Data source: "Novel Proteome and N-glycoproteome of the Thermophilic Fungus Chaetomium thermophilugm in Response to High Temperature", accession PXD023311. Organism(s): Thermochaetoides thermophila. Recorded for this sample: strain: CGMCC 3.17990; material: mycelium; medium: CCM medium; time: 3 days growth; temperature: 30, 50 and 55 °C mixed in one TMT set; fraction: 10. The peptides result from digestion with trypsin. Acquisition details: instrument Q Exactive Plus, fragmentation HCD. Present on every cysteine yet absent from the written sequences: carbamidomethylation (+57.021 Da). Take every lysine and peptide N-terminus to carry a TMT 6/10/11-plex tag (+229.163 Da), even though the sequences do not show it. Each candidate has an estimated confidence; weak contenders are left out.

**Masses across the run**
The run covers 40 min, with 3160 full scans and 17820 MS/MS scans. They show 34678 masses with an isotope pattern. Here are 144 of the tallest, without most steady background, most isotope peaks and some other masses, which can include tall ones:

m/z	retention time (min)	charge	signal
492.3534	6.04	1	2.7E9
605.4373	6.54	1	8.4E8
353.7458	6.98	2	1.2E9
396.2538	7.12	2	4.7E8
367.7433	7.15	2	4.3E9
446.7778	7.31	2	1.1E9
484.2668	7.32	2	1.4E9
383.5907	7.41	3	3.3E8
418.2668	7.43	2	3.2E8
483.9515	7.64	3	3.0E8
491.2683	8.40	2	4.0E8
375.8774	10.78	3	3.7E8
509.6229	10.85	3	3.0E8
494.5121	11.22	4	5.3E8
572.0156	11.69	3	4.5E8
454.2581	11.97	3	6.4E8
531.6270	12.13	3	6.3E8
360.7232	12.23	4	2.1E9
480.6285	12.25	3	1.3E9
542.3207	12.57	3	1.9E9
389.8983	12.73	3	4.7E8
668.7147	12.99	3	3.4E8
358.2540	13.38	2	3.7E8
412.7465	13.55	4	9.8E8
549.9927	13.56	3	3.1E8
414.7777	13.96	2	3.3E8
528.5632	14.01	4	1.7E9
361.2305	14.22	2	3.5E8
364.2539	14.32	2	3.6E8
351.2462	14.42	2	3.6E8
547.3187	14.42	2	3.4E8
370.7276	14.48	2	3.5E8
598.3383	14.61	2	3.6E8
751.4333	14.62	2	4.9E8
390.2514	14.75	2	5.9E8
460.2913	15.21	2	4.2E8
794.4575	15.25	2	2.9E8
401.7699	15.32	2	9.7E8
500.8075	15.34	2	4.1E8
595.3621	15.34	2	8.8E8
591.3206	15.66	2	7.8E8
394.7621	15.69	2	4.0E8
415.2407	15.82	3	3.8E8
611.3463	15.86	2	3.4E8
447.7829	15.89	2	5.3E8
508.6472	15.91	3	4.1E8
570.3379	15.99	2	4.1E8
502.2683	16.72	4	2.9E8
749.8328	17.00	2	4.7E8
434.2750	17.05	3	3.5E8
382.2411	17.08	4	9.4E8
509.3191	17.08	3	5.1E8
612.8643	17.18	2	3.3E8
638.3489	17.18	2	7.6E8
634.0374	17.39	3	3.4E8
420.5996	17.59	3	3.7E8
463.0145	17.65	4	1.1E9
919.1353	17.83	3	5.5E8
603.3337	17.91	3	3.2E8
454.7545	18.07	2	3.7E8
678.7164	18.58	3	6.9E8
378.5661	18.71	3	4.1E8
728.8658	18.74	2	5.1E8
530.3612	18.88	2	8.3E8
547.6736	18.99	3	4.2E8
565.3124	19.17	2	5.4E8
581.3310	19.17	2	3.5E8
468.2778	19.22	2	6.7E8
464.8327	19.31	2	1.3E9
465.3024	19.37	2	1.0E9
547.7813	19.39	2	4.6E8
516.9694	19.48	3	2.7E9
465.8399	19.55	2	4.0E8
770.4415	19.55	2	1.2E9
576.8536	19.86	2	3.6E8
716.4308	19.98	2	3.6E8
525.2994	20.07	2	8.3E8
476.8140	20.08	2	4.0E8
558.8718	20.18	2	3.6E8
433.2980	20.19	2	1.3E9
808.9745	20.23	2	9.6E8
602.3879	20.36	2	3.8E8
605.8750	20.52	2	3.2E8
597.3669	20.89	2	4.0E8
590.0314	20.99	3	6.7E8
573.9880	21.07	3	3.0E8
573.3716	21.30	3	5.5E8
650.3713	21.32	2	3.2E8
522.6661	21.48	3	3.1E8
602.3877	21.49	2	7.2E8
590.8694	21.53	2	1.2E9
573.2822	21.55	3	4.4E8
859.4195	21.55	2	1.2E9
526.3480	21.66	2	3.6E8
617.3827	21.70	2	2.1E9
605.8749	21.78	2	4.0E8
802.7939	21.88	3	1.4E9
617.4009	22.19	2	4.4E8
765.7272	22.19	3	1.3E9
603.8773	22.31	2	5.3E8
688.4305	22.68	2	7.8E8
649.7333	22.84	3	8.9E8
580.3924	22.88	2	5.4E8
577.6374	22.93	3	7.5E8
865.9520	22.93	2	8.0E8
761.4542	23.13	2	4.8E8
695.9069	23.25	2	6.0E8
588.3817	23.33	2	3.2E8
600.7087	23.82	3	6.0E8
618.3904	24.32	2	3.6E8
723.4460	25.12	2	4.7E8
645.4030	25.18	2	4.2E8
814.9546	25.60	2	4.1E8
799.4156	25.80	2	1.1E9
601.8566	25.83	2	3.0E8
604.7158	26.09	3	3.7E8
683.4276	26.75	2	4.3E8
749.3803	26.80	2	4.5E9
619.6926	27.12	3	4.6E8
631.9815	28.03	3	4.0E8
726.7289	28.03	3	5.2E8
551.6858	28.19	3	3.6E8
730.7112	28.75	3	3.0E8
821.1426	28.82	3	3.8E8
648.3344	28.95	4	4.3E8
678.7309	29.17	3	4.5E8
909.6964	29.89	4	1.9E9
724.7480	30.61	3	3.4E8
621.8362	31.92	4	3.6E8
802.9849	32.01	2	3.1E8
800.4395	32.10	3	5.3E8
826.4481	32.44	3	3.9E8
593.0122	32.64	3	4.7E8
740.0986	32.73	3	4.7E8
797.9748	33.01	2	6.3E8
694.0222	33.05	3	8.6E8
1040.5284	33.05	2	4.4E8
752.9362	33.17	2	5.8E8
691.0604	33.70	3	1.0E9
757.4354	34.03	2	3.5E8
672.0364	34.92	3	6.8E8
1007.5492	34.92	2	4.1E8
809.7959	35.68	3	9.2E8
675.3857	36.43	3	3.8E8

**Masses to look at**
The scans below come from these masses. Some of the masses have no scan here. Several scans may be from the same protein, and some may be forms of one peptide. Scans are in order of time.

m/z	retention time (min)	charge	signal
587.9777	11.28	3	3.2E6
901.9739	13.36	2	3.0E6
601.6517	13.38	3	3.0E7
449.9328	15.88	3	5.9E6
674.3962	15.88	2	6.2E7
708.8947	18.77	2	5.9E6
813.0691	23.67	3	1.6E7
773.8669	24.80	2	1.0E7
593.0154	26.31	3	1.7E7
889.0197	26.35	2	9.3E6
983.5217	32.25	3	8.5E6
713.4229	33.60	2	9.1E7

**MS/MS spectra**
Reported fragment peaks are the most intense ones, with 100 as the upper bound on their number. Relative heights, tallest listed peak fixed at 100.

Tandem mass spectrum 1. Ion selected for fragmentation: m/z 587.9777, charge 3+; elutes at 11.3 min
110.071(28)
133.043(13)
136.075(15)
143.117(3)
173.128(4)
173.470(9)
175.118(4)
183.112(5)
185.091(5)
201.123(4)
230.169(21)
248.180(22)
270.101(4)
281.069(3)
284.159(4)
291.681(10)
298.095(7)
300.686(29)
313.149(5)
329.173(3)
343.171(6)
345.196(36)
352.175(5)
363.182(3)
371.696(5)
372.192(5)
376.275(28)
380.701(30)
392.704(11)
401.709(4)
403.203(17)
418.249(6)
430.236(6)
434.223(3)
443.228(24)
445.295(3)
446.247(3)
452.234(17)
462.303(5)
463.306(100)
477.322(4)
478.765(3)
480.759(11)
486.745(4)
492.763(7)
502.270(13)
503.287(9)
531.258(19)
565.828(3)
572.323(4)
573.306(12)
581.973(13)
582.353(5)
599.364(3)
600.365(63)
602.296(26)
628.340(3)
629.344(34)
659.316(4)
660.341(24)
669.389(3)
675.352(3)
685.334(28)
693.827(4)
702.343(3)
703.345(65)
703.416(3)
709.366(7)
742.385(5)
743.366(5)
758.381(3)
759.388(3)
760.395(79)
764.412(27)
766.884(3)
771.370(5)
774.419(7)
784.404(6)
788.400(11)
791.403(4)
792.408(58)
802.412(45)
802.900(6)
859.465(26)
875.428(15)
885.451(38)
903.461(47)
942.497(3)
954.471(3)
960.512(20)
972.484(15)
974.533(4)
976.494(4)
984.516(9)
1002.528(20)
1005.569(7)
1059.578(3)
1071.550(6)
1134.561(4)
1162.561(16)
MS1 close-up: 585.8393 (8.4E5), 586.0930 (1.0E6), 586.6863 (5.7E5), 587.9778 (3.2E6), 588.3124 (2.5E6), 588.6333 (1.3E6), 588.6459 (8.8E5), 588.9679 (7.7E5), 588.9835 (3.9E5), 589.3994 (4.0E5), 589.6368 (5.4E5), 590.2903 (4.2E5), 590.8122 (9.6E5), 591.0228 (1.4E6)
Peptide: N[Deamidated]ADATVTVCHSK - 0.99
Ions assigned:
Imm-H: 110.071
Imm-C(cam): 133.043
TV-CO internal: 173.128
TV-H2O internal: 183.112
TV internal: 201.123
tag ion: 230.169
CH-CO internal: 270.101
y(3)-H2O(2+): 291.681
CH internal: 298.095
y(3)(2+): 300.686
b(1): 345.196
y(4)-H2O(2+): 371.696
y(4)-NH3(2+): 372.192
y(1): 376.275
y(4)(2+): 380.701
y(5)(2+): 430.236
y(2)-H2O: 445.295
y(2): 463.306
y(6)(2+): 480.759
b(3): 531.258
precursor-H2O(3+): 581.973
y(3)-H2O: 582.353
y(3): 600.365
b(4): 602.296
a(5): 675.352
b(5)-H2O: 685.334
b(11)(2+): 693.827
b(5): 703.345
y(11)(2+): 709.366
y(4)-H2O: 742.385
y(4)-NH3: 743.366
y(4): 760.395
a(6): 774.419
b(6)-H2O: 784.404
b(6): 802.412
y(5): 859.465
b(7)-H2O: 885.451
b(7): 903.461
y(6)-H2O: 942.497
y(6): 960.512
a(8): 974.533
b(8)-H2O: 984.516
b(8): 1002.528
y(7): 1059.578
a(9): 1134.561
b(9): 1162.561

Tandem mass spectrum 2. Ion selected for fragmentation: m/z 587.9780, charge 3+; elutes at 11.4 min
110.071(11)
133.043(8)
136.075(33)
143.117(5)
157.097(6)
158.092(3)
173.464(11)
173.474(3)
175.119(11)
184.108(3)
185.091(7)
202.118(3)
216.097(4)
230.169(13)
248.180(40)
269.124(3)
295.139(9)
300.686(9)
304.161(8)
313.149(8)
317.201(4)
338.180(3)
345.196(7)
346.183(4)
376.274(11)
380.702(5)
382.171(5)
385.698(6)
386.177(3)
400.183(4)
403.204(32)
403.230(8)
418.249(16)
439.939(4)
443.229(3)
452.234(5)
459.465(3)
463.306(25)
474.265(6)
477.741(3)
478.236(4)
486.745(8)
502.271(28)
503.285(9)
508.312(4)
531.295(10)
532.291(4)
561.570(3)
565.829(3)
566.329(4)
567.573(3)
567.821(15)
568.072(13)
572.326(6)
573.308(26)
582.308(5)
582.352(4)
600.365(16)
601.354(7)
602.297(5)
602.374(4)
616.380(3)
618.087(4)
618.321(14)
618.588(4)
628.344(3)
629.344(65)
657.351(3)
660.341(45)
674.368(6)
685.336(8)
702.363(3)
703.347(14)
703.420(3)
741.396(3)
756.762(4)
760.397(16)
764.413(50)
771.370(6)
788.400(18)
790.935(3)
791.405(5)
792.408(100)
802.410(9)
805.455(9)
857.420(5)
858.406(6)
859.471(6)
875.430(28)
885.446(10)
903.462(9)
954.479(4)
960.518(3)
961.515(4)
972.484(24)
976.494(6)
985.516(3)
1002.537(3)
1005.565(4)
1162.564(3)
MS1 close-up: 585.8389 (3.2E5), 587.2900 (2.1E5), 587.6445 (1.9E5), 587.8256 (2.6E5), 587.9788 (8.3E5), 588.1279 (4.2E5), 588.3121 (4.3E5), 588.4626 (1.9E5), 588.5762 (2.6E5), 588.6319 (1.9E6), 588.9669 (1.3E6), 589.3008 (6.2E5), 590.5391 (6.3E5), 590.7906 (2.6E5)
The same precursor as scan 1 and at about the same time. The peaks in common include that scan's y(1), y(2), y(3), y(3)(2+), y(4), y(4)(2+), y(5) and y(6).
Peptide: N[Deamidated]ADATVTVCHSK - 0.99
Ions assigned:
Imm-H: 110.071
Imm-C(cam): 133.043
tag ion: 230.169
y(3)(2+): 300.686
a(1): 317.201
b(1): 345.196
y(1): 376.274
y(4)(2+): 380.702
y(2): 463.306
precursor-NH3(3+): 582.308
y(3)-H2O: 582.352
y(3): 600.365
b(4): 602.297
b(5)-H2O: 685.336
b(5): 703.347
y(4): 760.397
b(6): 802.410
y(5): 859.471
b(7)-H2O: 885.446
b(7): 903.462
y(6): 960.518
b(8)-NH3: 985.516
b(8): 1002.537
b(9): 1162.564

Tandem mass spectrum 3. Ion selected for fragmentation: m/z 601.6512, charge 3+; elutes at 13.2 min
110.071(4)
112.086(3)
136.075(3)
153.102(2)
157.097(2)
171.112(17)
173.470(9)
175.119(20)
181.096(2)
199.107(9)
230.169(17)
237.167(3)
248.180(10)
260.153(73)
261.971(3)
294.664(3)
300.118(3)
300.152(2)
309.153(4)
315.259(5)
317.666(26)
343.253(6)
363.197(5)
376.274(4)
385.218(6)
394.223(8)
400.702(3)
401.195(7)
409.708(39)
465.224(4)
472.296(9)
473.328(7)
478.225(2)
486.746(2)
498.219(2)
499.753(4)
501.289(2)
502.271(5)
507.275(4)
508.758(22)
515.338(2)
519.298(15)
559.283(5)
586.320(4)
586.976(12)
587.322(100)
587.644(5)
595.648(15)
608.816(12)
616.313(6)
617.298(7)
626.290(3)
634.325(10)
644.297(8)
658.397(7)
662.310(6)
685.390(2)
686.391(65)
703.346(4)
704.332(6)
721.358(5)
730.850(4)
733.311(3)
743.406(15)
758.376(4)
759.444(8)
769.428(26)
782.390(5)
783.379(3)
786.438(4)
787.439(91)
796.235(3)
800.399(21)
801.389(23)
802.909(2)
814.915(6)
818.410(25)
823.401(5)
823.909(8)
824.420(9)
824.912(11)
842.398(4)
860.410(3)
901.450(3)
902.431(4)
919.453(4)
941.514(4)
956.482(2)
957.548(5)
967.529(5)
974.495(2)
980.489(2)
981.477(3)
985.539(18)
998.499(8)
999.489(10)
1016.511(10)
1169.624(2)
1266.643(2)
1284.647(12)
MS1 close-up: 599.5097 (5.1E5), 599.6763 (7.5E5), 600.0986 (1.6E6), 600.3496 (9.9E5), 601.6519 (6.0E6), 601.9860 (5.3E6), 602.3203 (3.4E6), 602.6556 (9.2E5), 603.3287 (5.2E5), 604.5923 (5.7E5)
Peptide: IEDVTPTPSDSTRR - 0.99
Ions assigned:
Imm-R-NH3: 112.086
TP-CO internal: 171.112
y(1): 175.119
TP-H2O internal: 181.096
TP internal: 199.107
tag ion: 230.169
y(4)(2+): 260.153
PSD internal: 300.118
y(5)-NH3(2+): 309.153
a(1): 315.259
y(5)(2+): 317.666
b(1): 343.253
y(7)-H2O(2+): 400.702
y(7)-NH3(2+): 401.195
y(7)(2+): 409.708
b(2): 472.296
PTPSD internal: 498.219
y(9)-H2O(2+): 499.753
y(4)-H2O: 501.289
y(4)-NH3: 502.271
y(9)(2+): 508.758
y(4): 519.298
y(10)(2+): 559.283
b(3): 587.322
precursor-H2O(3+): 595.648
y(11)(2+): 608.816
y(5)-H2O: 616.313
y(5)-NH3: 617.298
y(5): 634.325
PSDSTR internal: 644.297
a(4): 658.397
b(4): 686.391
y(6)-H2O: 703.346
y(6)-NH3: 704.332
y(6): 721.358
y(13)(2+): 730.850
a(5): 759.444
b(5)-H2O: 769.428
b(5): 787.439
y(7)-H2O: 800.399
y(7)-NH3: 801.389
b(13)(2+): 814.915
y(7): 818.410
y(8)-H2O: 901.450
y(8)-NH3: 902.431
y(8): 919.453
a(7): 957.548
b(7)-H2O: 967.529
b(7): 985.539
y(9)-H2O: 998.499
y(9)-NH3: 999.489
y(9): 1016.511
b(9): 1169.624
b(10)-H2O: 1266.643
b(10): 1284.647

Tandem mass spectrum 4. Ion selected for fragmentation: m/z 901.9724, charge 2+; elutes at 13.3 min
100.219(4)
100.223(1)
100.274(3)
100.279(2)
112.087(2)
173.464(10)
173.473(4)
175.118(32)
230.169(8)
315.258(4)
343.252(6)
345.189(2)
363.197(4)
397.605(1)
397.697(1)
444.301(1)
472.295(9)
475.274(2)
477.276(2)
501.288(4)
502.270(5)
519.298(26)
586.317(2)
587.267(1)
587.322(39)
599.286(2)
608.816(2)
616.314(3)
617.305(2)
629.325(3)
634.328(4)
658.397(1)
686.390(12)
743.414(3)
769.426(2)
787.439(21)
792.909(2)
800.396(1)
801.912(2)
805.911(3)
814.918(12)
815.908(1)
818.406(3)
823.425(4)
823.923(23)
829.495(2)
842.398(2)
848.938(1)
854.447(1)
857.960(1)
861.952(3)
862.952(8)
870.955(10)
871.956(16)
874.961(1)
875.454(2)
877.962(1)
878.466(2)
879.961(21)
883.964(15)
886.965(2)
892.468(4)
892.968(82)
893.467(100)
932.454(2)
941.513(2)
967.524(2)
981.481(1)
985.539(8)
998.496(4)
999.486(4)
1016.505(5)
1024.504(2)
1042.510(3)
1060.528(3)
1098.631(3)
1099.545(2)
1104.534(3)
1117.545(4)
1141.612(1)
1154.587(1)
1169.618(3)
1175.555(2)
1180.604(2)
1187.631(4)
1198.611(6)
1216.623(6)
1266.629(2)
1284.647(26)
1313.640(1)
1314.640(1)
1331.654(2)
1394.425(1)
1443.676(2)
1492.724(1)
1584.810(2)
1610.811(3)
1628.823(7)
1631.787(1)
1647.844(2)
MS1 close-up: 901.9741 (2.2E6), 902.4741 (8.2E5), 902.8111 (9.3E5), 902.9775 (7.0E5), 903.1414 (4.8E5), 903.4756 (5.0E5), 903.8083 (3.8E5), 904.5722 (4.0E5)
Same neutral mass as scan 3, at another charge and at about the same time. The peaks in common include that scan's b(10), b(13)(2+), y(1), y(4), y(5), y(7), y(9) and y(11)(2+).
Peptide: IEDVTPTPSDSTRR - 0.99
Ions assigned:
Imm-R-NH3: 112.087
y(1): 175.118
tag ion: 230.169
a(1): 315.258
b(1): 343.252
STR internal: 345.189
a(2): 444.301
b(2): 472.295
y(4)-H2O: 501.288
y(4)-NH3: 502.270
y(4): 519.298
b(3): 587.322
y(11)(2+): 608.816
y(5)-H2O: 616.314
y(5)-NH3: 617.305
y(5): 634.328
a(4): 658.397
b(4): 686.390
b(5)-H2O: 769.426
b(5): 787.439
y(7)-H2O: 800.396
b(13)-H2O(2+): 805.911
b(13)(2+): 814.918
y(7): 818.406
precursor-H2O(2+): 892.968
precursor-NH3(2+): 893.467
b(7)-H2O: 967.524
b(7): 985.539
y(9)-H2O: 998.496
y(9)-NH3: 999.486
y(9): 1016.505
y(10)-H2O: 1099.545
y(10): 1117.545
b(9): 1169.618
y(11)-H2O: 1198.611
y(11): 1216.623
b(10)-H2O: 1266.629
b(10): 1284.647
y(12)-H2O: 1313.640
y(12)-NH3: 1314.640
y(12): 1331.654
y(13)-NH3: 1443.676
b(13)-H2O: 1610.811
b(13): 1628.823

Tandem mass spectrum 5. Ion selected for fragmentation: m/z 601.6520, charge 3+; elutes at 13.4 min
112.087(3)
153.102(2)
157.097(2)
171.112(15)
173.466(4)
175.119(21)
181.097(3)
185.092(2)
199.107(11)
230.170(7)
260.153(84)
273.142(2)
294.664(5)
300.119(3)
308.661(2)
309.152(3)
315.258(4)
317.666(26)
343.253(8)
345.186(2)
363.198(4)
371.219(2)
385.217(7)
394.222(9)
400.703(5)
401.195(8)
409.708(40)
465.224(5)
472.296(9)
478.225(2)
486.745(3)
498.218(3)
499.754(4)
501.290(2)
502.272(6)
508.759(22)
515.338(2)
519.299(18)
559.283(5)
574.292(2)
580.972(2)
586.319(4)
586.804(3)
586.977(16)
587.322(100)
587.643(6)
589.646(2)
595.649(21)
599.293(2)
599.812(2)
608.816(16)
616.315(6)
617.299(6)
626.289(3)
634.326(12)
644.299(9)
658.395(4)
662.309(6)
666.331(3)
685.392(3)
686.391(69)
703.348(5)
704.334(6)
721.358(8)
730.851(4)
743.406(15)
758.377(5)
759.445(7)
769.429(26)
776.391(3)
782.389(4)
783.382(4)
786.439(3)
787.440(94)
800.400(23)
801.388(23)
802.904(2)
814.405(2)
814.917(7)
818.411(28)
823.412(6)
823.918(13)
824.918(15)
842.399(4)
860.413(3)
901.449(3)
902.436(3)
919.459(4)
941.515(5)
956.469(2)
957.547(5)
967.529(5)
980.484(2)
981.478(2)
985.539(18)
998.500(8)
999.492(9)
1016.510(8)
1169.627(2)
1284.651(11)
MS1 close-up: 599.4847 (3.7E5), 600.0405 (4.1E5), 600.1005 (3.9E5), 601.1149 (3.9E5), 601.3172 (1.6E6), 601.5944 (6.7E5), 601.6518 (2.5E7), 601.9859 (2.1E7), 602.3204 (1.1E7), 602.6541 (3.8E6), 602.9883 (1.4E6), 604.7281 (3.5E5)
The same precursor as scan 3 and at about the same time. The peaks in common include that scan's y(7), y(7)(2+), y(8), y(9), y(9)(2+), y(10)(2+), y(11)(2+) and y(13)(2+).
Peptide: IEDVTPTPSDSTRR - 0.99
Ions assigned:
Imm-R-NH3: 112.087
PS-CO internal: 157.097
TP-CO internal: 171.112
y(1): 175.119
TP-H2O internal: 181.097
PS internal: 185.092
TP internal: 199.107
tag ion: 230.170
y(4)(2+): 260.153
PSD internal: 300.119
y(5)-H2O(2+): 308.661
y(5)-NH3(2+): 309.152
a(1): 315.258
y(5)(2+): 317.666
b(1): 343.253
STR internal: 345.186
y(7)-H2O(2+): 400.703
y(7)-NH3(2+): 401.195
y(7)(2+): 409.708
b(2): 472.296
PTPSD internal: 498.218
y(9)-H2O(2+): 499.754
y(4)-H2O: 501.290
y(4)-NH3: 502.272
y(9)(2+): 508.759
y(4): 519.299
y(10)(2+): 559.283
b(3): 587.322
precursor-H2O(3+): 595.649
y(11)-H2O(2+): 599.812
y(11)(2+): 608.816
y(5)-H2O: 616.315
y(5)-NH3: 617.299
y(5): 634.326
PSDSTR internal: 644.299
a(4): 658.395
y(12)(2+): 666.331
b(4): 686.391
y(6)-H2O: 703.348
y(6)-NH3: 704.334
y(6): 721.358
y(13)(2+): 730.851
a(5): 759.445
b(5)-H2O: 769.429
b(5): 787.440
y(7)-H2O: 800.400
y(7)-NH3: 801.388
b(13)(2+): 814.917
y(7): 818.411
y(8)-H2O: 901.449
y(8)-NH3: 902.436
y(8): 919.459
a(7): 957.547
b(7)-H2O: 967.529
b(7): 985.539
y(9)-H2O: 998.500
y(9)-NH3: 999.492
y(9): 1016.510
b(9): 1169.627
b(10): 1284.651

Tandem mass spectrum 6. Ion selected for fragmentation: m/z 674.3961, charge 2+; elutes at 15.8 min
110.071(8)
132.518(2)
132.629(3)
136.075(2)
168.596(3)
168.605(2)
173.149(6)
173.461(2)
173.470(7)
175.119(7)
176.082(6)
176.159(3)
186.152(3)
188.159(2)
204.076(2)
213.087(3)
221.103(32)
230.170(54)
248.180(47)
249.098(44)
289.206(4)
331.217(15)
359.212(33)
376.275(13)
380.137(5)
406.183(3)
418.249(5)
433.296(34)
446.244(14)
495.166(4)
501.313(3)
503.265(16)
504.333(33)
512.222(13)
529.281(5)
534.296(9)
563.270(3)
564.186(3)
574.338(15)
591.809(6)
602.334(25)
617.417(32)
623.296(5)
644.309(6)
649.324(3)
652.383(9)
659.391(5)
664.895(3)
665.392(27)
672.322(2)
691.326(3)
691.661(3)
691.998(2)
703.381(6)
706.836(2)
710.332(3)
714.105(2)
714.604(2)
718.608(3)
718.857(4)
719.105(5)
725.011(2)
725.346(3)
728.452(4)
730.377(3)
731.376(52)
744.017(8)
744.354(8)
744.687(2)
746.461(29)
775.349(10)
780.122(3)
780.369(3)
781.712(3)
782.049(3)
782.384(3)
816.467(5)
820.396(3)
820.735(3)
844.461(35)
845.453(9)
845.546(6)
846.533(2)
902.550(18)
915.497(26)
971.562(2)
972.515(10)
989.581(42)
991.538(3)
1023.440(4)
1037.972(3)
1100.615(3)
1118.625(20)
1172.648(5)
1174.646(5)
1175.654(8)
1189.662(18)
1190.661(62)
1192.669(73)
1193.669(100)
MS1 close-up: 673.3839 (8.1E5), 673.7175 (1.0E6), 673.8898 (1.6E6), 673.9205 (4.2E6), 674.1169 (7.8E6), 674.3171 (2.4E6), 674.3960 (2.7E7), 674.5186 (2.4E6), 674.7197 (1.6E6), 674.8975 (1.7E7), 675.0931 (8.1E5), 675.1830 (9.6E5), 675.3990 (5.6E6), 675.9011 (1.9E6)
Peptide: ESGVELAGK - 0.99
Ions assigned:
tag ion: 230.170
a(1): 331.217
b(1): 359.212
y(1): 376.275
a(2): 418.249
y(2): 433.296
b(2): 446.244
b(3): 503.265
y(3): 504.333
a(4): 574.338
b(4): 602.334
y(4): 617.417
precursor-H2O(2+): 665.392
a(5): 703.381
y(5)-H2O: 728.452
b(5): 731.376
y(5): 746.461
a(6): 816.467
b(6): 844.461
y(7): 902.550
b(7): 915.497
y(8)-H2O: 971.562
b(8): 972.515
y(8): 989.581

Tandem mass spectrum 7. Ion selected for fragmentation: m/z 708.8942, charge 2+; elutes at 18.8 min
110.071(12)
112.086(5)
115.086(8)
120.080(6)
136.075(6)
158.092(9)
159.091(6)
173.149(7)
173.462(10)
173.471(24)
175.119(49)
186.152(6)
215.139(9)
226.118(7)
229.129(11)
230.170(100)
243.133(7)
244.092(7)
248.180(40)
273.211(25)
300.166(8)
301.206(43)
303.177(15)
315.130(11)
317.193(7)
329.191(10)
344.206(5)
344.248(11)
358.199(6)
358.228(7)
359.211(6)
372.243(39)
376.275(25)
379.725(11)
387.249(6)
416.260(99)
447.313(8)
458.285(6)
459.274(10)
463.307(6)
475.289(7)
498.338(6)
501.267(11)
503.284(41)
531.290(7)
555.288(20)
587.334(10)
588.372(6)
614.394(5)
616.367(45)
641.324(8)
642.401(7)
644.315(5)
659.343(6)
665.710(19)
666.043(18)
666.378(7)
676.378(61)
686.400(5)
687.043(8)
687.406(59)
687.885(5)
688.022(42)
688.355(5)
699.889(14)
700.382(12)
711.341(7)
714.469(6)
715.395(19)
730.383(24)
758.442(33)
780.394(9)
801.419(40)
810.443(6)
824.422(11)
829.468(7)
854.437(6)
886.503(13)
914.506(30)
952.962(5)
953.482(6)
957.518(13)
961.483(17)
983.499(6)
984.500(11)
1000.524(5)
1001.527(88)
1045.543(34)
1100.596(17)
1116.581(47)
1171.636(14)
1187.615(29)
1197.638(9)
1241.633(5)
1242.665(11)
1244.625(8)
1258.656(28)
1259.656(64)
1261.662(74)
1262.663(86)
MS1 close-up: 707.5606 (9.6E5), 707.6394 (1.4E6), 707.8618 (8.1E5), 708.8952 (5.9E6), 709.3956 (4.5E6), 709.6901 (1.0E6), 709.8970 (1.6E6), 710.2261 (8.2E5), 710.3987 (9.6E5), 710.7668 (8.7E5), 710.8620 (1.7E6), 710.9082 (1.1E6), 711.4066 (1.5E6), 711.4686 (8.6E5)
Peptide: AAMLAAQDVAAR - 0.99
Ions assigned:
Imm-R-NH3: 112.086
y(1)-NH3: 158.092
y(1): 175.119
y(2)-NH3: 229.129
tag ion: 230.170
QD internal: 244.092
a(1): 273.211
y(3)-NH3: 300.166
b(1): 301.206
AQD internal: 315.130
y(3): 317.193
a(2): 344.248
b(2): 372.243
y(4): 416.260
a(3): 475.289
b(3): 503.284
y(5): 531.290
a(4): 588.372
b(4): 616.367
y(6): 659.343
b(5): 687.406
precursor-H2O(2+): 699.889
precursor-NH3(2+): 700.382
y(7): 730.383
b(6): 758.442
y(8): 801.419
b(7): 886.503
y(9): 914.506
b(8)-NH3: 984.500
b(8): 1001.527
y(10): 1045.543
b(9): 1100.596
y(11): 1116.581
b(10): 1171.636
b(11): 1242.665

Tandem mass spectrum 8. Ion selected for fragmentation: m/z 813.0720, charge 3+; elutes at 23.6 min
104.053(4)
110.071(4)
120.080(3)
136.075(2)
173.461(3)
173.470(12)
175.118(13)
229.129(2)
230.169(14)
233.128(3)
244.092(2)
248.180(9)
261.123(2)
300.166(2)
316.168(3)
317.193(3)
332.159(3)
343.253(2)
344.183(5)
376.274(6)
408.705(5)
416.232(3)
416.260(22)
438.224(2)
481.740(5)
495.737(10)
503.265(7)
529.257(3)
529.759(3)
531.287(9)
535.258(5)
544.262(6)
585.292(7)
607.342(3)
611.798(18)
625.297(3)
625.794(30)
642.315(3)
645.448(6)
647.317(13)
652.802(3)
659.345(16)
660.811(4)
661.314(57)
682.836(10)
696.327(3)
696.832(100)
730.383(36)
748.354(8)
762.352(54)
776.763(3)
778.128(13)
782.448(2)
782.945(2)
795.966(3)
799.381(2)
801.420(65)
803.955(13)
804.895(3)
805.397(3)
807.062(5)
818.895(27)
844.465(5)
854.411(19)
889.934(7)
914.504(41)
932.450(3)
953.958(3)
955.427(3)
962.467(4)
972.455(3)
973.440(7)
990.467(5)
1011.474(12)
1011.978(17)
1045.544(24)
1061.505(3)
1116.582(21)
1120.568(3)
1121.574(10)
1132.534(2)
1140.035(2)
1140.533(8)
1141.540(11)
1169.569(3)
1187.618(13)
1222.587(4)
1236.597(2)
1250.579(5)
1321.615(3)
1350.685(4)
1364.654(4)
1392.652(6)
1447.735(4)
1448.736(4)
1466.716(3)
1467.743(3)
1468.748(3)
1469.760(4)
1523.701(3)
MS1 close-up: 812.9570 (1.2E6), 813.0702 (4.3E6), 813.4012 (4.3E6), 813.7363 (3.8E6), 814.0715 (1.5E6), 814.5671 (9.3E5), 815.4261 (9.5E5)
Against scan 7, this peptide measures about 1020.42 Da heavier. The peaks in common include scan 7's y(4), y(5), y(6), y(7), y(8), y(9), y(10) and y(11). Moved by the same mass: scan 7's b(1) to 1321.615 (b(10) here), b(2) to 1392.652 (b(11) here), b(3) to 1523.701 (b(12) here).
Peptide: ADRDESSPYAAMLAAQDVAAR - 0.99
Ions assigned:
Imm-M: 104.053
Imm-Y: 136.075
y(1): 175.118
y(2)-NH3: 229.129
tag ion: 230.169
PY-CO internal: 233.128
QD internal: 244.092
PY internal: 261.123
y(3)-NH3: 300.166
AML internal: 316.168
y(3): 317.193
PYA internal: 332.159
b(4)(2+): 344.183
b(5)(2+): 408.705
b(2): 416.232
y(4): 416.260
b(7)(2+): 495.737
y(5): 531.287
b(8)-H2O(2+): 535.258
b(8)(2+): 544.262
b(9)(2+): 625.794
y(6)-NH3: 642.315
PYAAML internal: 647.317
b(10)-NH3(2+): 652.802
y(6): 659.345
b(10)(2+): 661.314
b(11)(2+): 696.832
y(7): 730.383
b(12)(2+): 762.352
b(5)-NH3: 799.381
y(8): 801.420
precursor-H2O(3+): 807.062
b(13)(2+): 818.895
b(14)(2+): 854.411
b(15)(2+): 889.934
y(9): 914.504
b(16)(2+): 953.958
a(7): 962.467
b(7)-H2O: 972.455
b(7)-NH3: 973.440
b(7): 990.467
b(17)(2+): 1011.474
b(17)(2+) iso1: 1011.978
y(10): 1045.544
y(11): 1116.582
y(12): 1187.618
a(9): 1222.587
b(9): 1250.579
b(10): 1321.615
y(13): 1350.685
a(11): 1364.654
b(11): 1392.652
y(14): 1447.735
y(14) iso1: 1448.736
b(12): 1523.701

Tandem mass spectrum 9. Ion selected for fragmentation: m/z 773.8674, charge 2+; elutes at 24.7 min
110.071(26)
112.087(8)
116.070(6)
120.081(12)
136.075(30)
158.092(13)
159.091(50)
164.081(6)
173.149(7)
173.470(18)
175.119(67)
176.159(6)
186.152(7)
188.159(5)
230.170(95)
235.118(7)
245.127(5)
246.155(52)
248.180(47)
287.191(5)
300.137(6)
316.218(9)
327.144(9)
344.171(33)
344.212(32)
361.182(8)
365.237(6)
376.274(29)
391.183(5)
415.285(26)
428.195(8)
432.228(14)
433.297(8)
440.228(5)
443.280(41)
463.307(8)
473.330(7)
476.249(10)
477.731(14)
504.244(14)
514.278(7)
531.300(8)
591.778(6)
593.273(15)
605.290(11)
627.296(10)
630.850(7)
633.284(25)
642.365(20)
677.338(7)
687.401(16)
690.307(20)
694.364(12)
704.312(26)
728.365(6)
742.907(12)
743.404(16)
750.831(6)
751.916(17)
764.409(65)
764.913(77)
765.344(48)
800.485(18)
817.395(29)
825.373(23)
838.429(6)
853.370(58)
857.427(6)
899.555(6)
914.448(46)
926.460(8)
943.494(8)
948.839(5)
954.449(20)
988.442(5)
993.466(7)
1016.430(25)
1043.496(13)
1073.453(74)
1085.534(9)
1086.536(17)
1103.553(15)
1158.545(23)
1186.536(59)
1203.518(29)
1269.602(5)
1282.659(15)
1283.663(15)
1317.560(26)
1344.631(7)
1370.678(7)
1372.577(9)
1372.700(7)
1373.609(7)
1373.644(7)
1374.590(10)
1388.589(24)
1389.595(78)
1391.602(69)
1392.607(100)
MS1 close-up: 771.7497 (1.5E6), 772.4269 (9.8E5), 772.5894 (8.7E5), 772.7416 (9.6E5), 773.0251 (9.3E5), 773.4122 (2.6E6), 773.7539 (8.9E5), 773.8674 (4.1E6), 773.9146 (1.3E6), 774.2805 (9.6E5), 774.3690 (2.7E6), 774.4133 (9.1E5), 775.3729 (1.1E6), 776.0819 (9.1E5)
Peptide: NCEGYYGLWR - 0.99
Ions assigned:
Imm-R-NH3: 112.087
Imm-Y: 136.075
y(1)-NH3: 158.092
Imm-W: 159.091
y(1): 175.119
tag ion: 230.170
a(1): 316.218
y(2)-NH3: 344.171
b(1): 344.212
a(2): 476.249
b(2): 504.244
y(4)-NH3: 514.278
y(4): 531.300
a(3): 605.290
b(3): 633.284
y(5)-NH3: 677.338
b(4): 690.307
y(5): 694.364
a(5): 825.373
b(5): 853.370
y(6): 857.427
y(7): 914.448
a(6): 988.442
b(6): 1016.430
y(8): 1043.496
b(7): 1073.453
a(8): 1158.545
b(8): 1186.536
y(9): 1203.518

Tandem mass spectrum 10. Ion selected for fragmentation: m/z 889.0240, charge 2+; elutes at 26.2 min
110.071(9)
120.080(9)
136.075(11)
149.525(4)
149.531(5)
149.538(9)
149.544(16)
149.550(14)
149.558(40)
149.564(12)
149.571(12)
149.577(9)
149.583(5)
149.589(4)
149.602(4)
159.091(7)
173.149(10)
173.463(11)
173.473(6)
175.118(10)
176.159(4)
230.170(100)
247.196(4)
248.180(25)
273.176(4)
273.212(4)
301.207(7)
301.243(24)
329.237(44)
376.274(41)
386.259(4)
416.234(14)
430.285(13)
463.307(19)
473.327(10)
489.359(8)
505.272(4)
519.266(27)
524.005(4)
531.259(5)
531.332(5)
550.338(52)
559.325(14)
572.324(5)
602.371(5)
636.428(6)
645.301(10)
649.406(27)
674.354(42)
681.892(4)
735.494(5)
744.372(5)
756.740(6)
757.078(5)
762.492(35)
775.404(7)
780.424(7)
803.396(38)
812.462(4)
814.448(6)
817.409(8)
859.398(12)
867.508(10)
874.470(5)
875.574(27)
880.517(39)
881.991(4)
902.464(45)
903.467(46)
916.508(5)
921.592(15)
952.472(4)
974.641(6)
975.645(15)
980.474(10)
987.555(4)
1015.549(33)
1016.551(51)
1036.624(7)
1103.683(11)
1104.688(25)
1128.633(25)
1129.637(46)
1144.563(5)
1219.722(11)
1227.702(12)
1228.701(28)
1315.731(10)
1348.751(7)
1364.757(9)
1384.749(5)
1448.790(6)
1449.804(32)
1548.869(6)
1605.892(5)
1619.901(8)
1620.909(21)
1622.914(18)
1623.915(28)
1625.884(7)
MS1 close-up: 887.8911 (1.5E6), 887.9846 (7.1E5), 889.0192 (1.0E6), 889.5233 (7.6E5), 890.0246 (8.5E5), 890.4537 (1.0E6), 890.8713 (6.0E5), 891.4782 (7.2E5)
Peptide: VTEDEVILVSSK - 0.99
Ions assigned:
tag ion: 230.170
a(1): 301.243
b(1): 329.237
y(1): 376.274
b(2): 430.285
y(2): 463.307
a(3): 531.332
y(3): 550.338
b(3): 559.325
y(4): 649.406
b(4): 674.354
y(5): 762.492
a(5): 775.404
b(5): 803.396
a(6): 874.470
y(6): 875.574
b(6): 902.464
b(6) iso1: 903.467
y(7): 974.641
a(7): 987.555
b(7): 1015.549
y(8): 1103.683
b(8): 1128.633
b(9): 1227.702
y(11): 1448.790

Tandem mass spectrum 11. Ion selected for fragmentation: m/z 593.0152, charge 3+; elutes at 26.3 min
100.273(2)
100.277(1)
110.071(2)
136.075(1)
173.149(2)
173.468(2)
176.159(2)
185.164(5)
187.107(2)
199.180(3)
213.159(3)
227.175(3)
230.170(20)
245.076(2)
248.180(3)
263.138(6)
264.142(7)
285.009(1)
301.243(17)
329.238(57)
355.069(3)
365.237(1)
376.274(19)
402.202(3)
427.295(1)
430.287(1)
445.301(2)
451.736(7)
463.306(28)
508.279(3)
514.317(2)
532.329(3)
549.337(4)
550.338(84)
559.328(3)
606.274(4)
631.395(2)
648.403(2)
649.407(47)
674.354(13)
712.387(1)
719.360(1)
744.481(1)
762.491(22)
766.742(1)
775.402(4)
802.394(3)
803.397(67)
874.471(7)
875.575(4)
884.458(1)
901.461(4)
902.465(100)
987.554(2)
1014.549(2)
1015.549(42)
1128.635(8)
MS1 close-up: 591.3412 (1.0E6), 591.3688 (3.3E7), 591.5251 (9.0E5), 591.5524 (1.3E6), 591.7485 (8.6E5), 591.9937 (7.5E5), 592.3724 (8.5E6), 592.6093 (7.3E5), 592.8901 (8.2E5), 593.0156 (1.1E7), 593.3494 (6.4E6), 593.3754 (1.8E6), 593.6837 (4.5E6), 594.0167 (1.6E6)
The same neutral mass as scan 10, at another charge and at about the same time. Shared peaks include scan 10's b(7), b(8), y(1), y(2), y(3), y(4), y(5) and y(6).
Peptide: VTEDEVILVSSK - 0.99
Ions assigned:
VI-CO internal: 185.164
VS internal: 187.107
IL-CO internal: 199.180
VI internal: 213.159
IL internal: 227.175
tag ion: 230.170
ED internal: 245.076
a(1): 301.243
b(1): 329.238
y(1): 376.274
b(2): 430.287
y(2)-H2O: 445.301
y(2): 463.306
y(3)-H2O: 532.329
y(3): 550.338
b(3): 559.328
y(4)-H2O: 631.395
y(4): 649.407
b(4): 674.354
y(5)-H2O: 744.481
y(5): 762.491
a(5): 775.402
b(5): 803.397
a(6): 874.471
y(6): 875.575
b(6)-H2O: 884.458
b(6): 902.465
a(7): 987.554
b(7): 1015.549
b(8): 1128.635

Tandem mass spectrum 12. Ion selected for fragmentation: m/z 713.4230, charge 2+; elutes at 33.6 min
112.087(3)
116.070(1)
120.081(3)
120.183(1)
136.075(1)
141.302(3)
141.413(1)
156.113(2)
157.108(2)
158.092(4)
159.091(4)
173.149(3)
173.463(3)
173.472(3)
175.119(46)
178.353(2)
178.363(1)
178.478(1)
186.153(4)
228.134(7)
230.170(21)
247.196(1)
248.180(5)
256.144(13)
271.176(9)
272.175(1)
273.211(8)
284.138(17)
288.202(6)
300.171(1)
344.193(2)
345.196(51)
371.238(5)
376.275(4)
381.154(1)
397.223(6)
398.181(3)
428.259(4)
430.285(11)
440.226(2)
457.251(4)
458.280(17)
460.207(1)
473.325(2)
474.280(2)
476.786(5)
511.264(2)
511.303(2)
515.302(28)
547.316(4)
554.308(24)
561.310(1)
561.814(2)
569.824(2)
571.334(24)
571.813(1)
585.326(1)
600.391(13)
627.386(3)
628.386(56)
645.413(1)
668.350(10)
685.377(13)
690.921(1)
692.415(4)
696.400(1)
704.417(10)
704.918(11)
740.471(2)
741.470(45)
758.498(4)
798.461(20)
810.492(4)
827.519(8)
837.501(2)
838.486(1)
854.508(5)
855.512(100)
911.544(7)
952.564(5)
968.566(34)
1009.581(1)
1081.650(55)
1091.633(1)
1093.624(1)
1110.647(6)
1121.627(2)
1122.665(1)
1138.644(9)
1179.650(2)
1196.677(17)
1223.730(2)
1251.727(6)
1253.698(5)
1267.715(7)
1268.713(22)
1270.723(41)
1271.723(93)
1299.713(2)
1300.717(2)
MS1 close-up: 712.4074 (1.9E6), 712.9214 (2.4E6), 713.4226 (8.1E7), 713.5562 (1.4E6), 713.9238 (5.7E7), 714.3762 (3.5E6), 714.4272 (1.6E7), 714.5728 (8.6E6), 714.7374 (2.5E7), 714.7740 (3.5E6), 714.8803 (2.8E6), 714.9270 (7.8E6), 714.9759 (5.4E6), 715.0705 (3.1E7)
Peptide: DLGILNPWLR - 0.99
Ions assigned:
Imm-R-NH3: 112.087
y(1)-H2O: 157.108
y(1)-NH3: 158.092
Imm-W: 159.091
y(1): 175.119
LN internal: 228.134
tag ion: 230.170
PW-CO internal: 256.144
y(2)-NH3: 271.176
WL-CO internal: 272.175
PW internal: 284.138
y(2): 288.202
WL internal: 300.171
b(1): 345.196
PWL internal: 397.223
NPW internal: 398.181
a(2): 430.285
y(3)-NH3: 457.251
b(2): 458.280
y(3): 474.280
LNPW internal: 511.264
b(3): 515.302
y(4)-NH3: 554.308
y(4): 571.334
a(4): 600.391
b(4): 628.386
y(5)-NH3: 668.350
y(5): 685.377
precursor-H2O(2+): 704.417
precursor-H2O(2+) iso1: 704.918
b(5): 741.470
y(6): 798.461
a(6): 827.519
b(6)-H2O: 837.501
b(6)-NH3: 838.486
b(6): 855.512
y(7): 911.544
b(7): 952.564
y(8): 968.566
y(9): 1081.650
a(8): 1110.647
b(8)-NH3: 1121.627
b(8): 1138.644
a(9): 1223.730
b(9): 1251.727

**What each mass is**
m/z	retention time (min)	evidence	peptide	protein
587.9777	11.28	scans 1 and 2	N[Deamidated]ADATVTVCHSK	C-1-tetrahydrofolate synthase, cytoplasmic (G0S9H4)
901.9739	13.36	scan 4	IEDVTPTPSDSTRR	40S ribosomal protein S14-like protein (G0SFL1)
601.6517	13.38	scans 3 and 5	IEDVTPTPSDSTRR	40S ribosomal protein S14-like protein (G0SFL1)
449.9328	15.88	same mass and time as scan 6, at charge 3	ESGVELAGK	C-1-tetrahydrofolate synthase, cytoplasmic (G0S9H4)
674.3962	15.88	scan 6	ESGVELAGK	C-1-tetrahydrofolate synthase, cytoplasmic (G0S9H4)
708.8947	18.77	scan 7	AAMLAAQDVAAR	40S ribosomal protein S14-like protein (G0SFL1)
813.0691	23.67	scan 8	ADRDESSPYAAMLAAQDVAAR	40S ribosomal protein S14-like protein (G0SFL1)
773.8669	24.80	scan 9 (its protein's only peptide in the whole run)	NCEGYYGLWR	Serine-threonine kinase receptor-associated protein (G0RZS7) (rests on one peptide)
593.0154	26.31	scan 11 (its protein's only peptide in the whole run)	VTEDEVILVSSK	ER membrane protein complex subunit 1 (G0S1S9) (rests on one peptide)
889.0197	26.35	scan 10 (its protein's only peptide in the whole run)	VTEDEVILVSSK	ER membrane protein complex subunit 1 (G0S1S9) (rests on one peptide)
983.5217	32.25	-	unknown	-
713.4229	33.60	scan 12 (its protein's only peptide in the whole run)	DLGILNPWLR	Carbonic anhydrase (G0S2M7) (rests on one peptide)

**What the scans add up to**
- Scans 1, 2 and 6: 2 peptides of C-1-tetrahydrofolate synthase, cytoplasmic (CTHT_0045900, G0S9H4, Chaetomium thermophilum). These scans cover residues 289-297 and 318-329 of its 1074 residues.
- Scans 3, 4, 5, 7 and 8: 3 peptides of 40S ribosomal protein S14-like protein (CTHT_0071230, G0SFL1, Chaetomium thermophilum). These scans cover residues 63-83 and 128-141 of its 150 residues.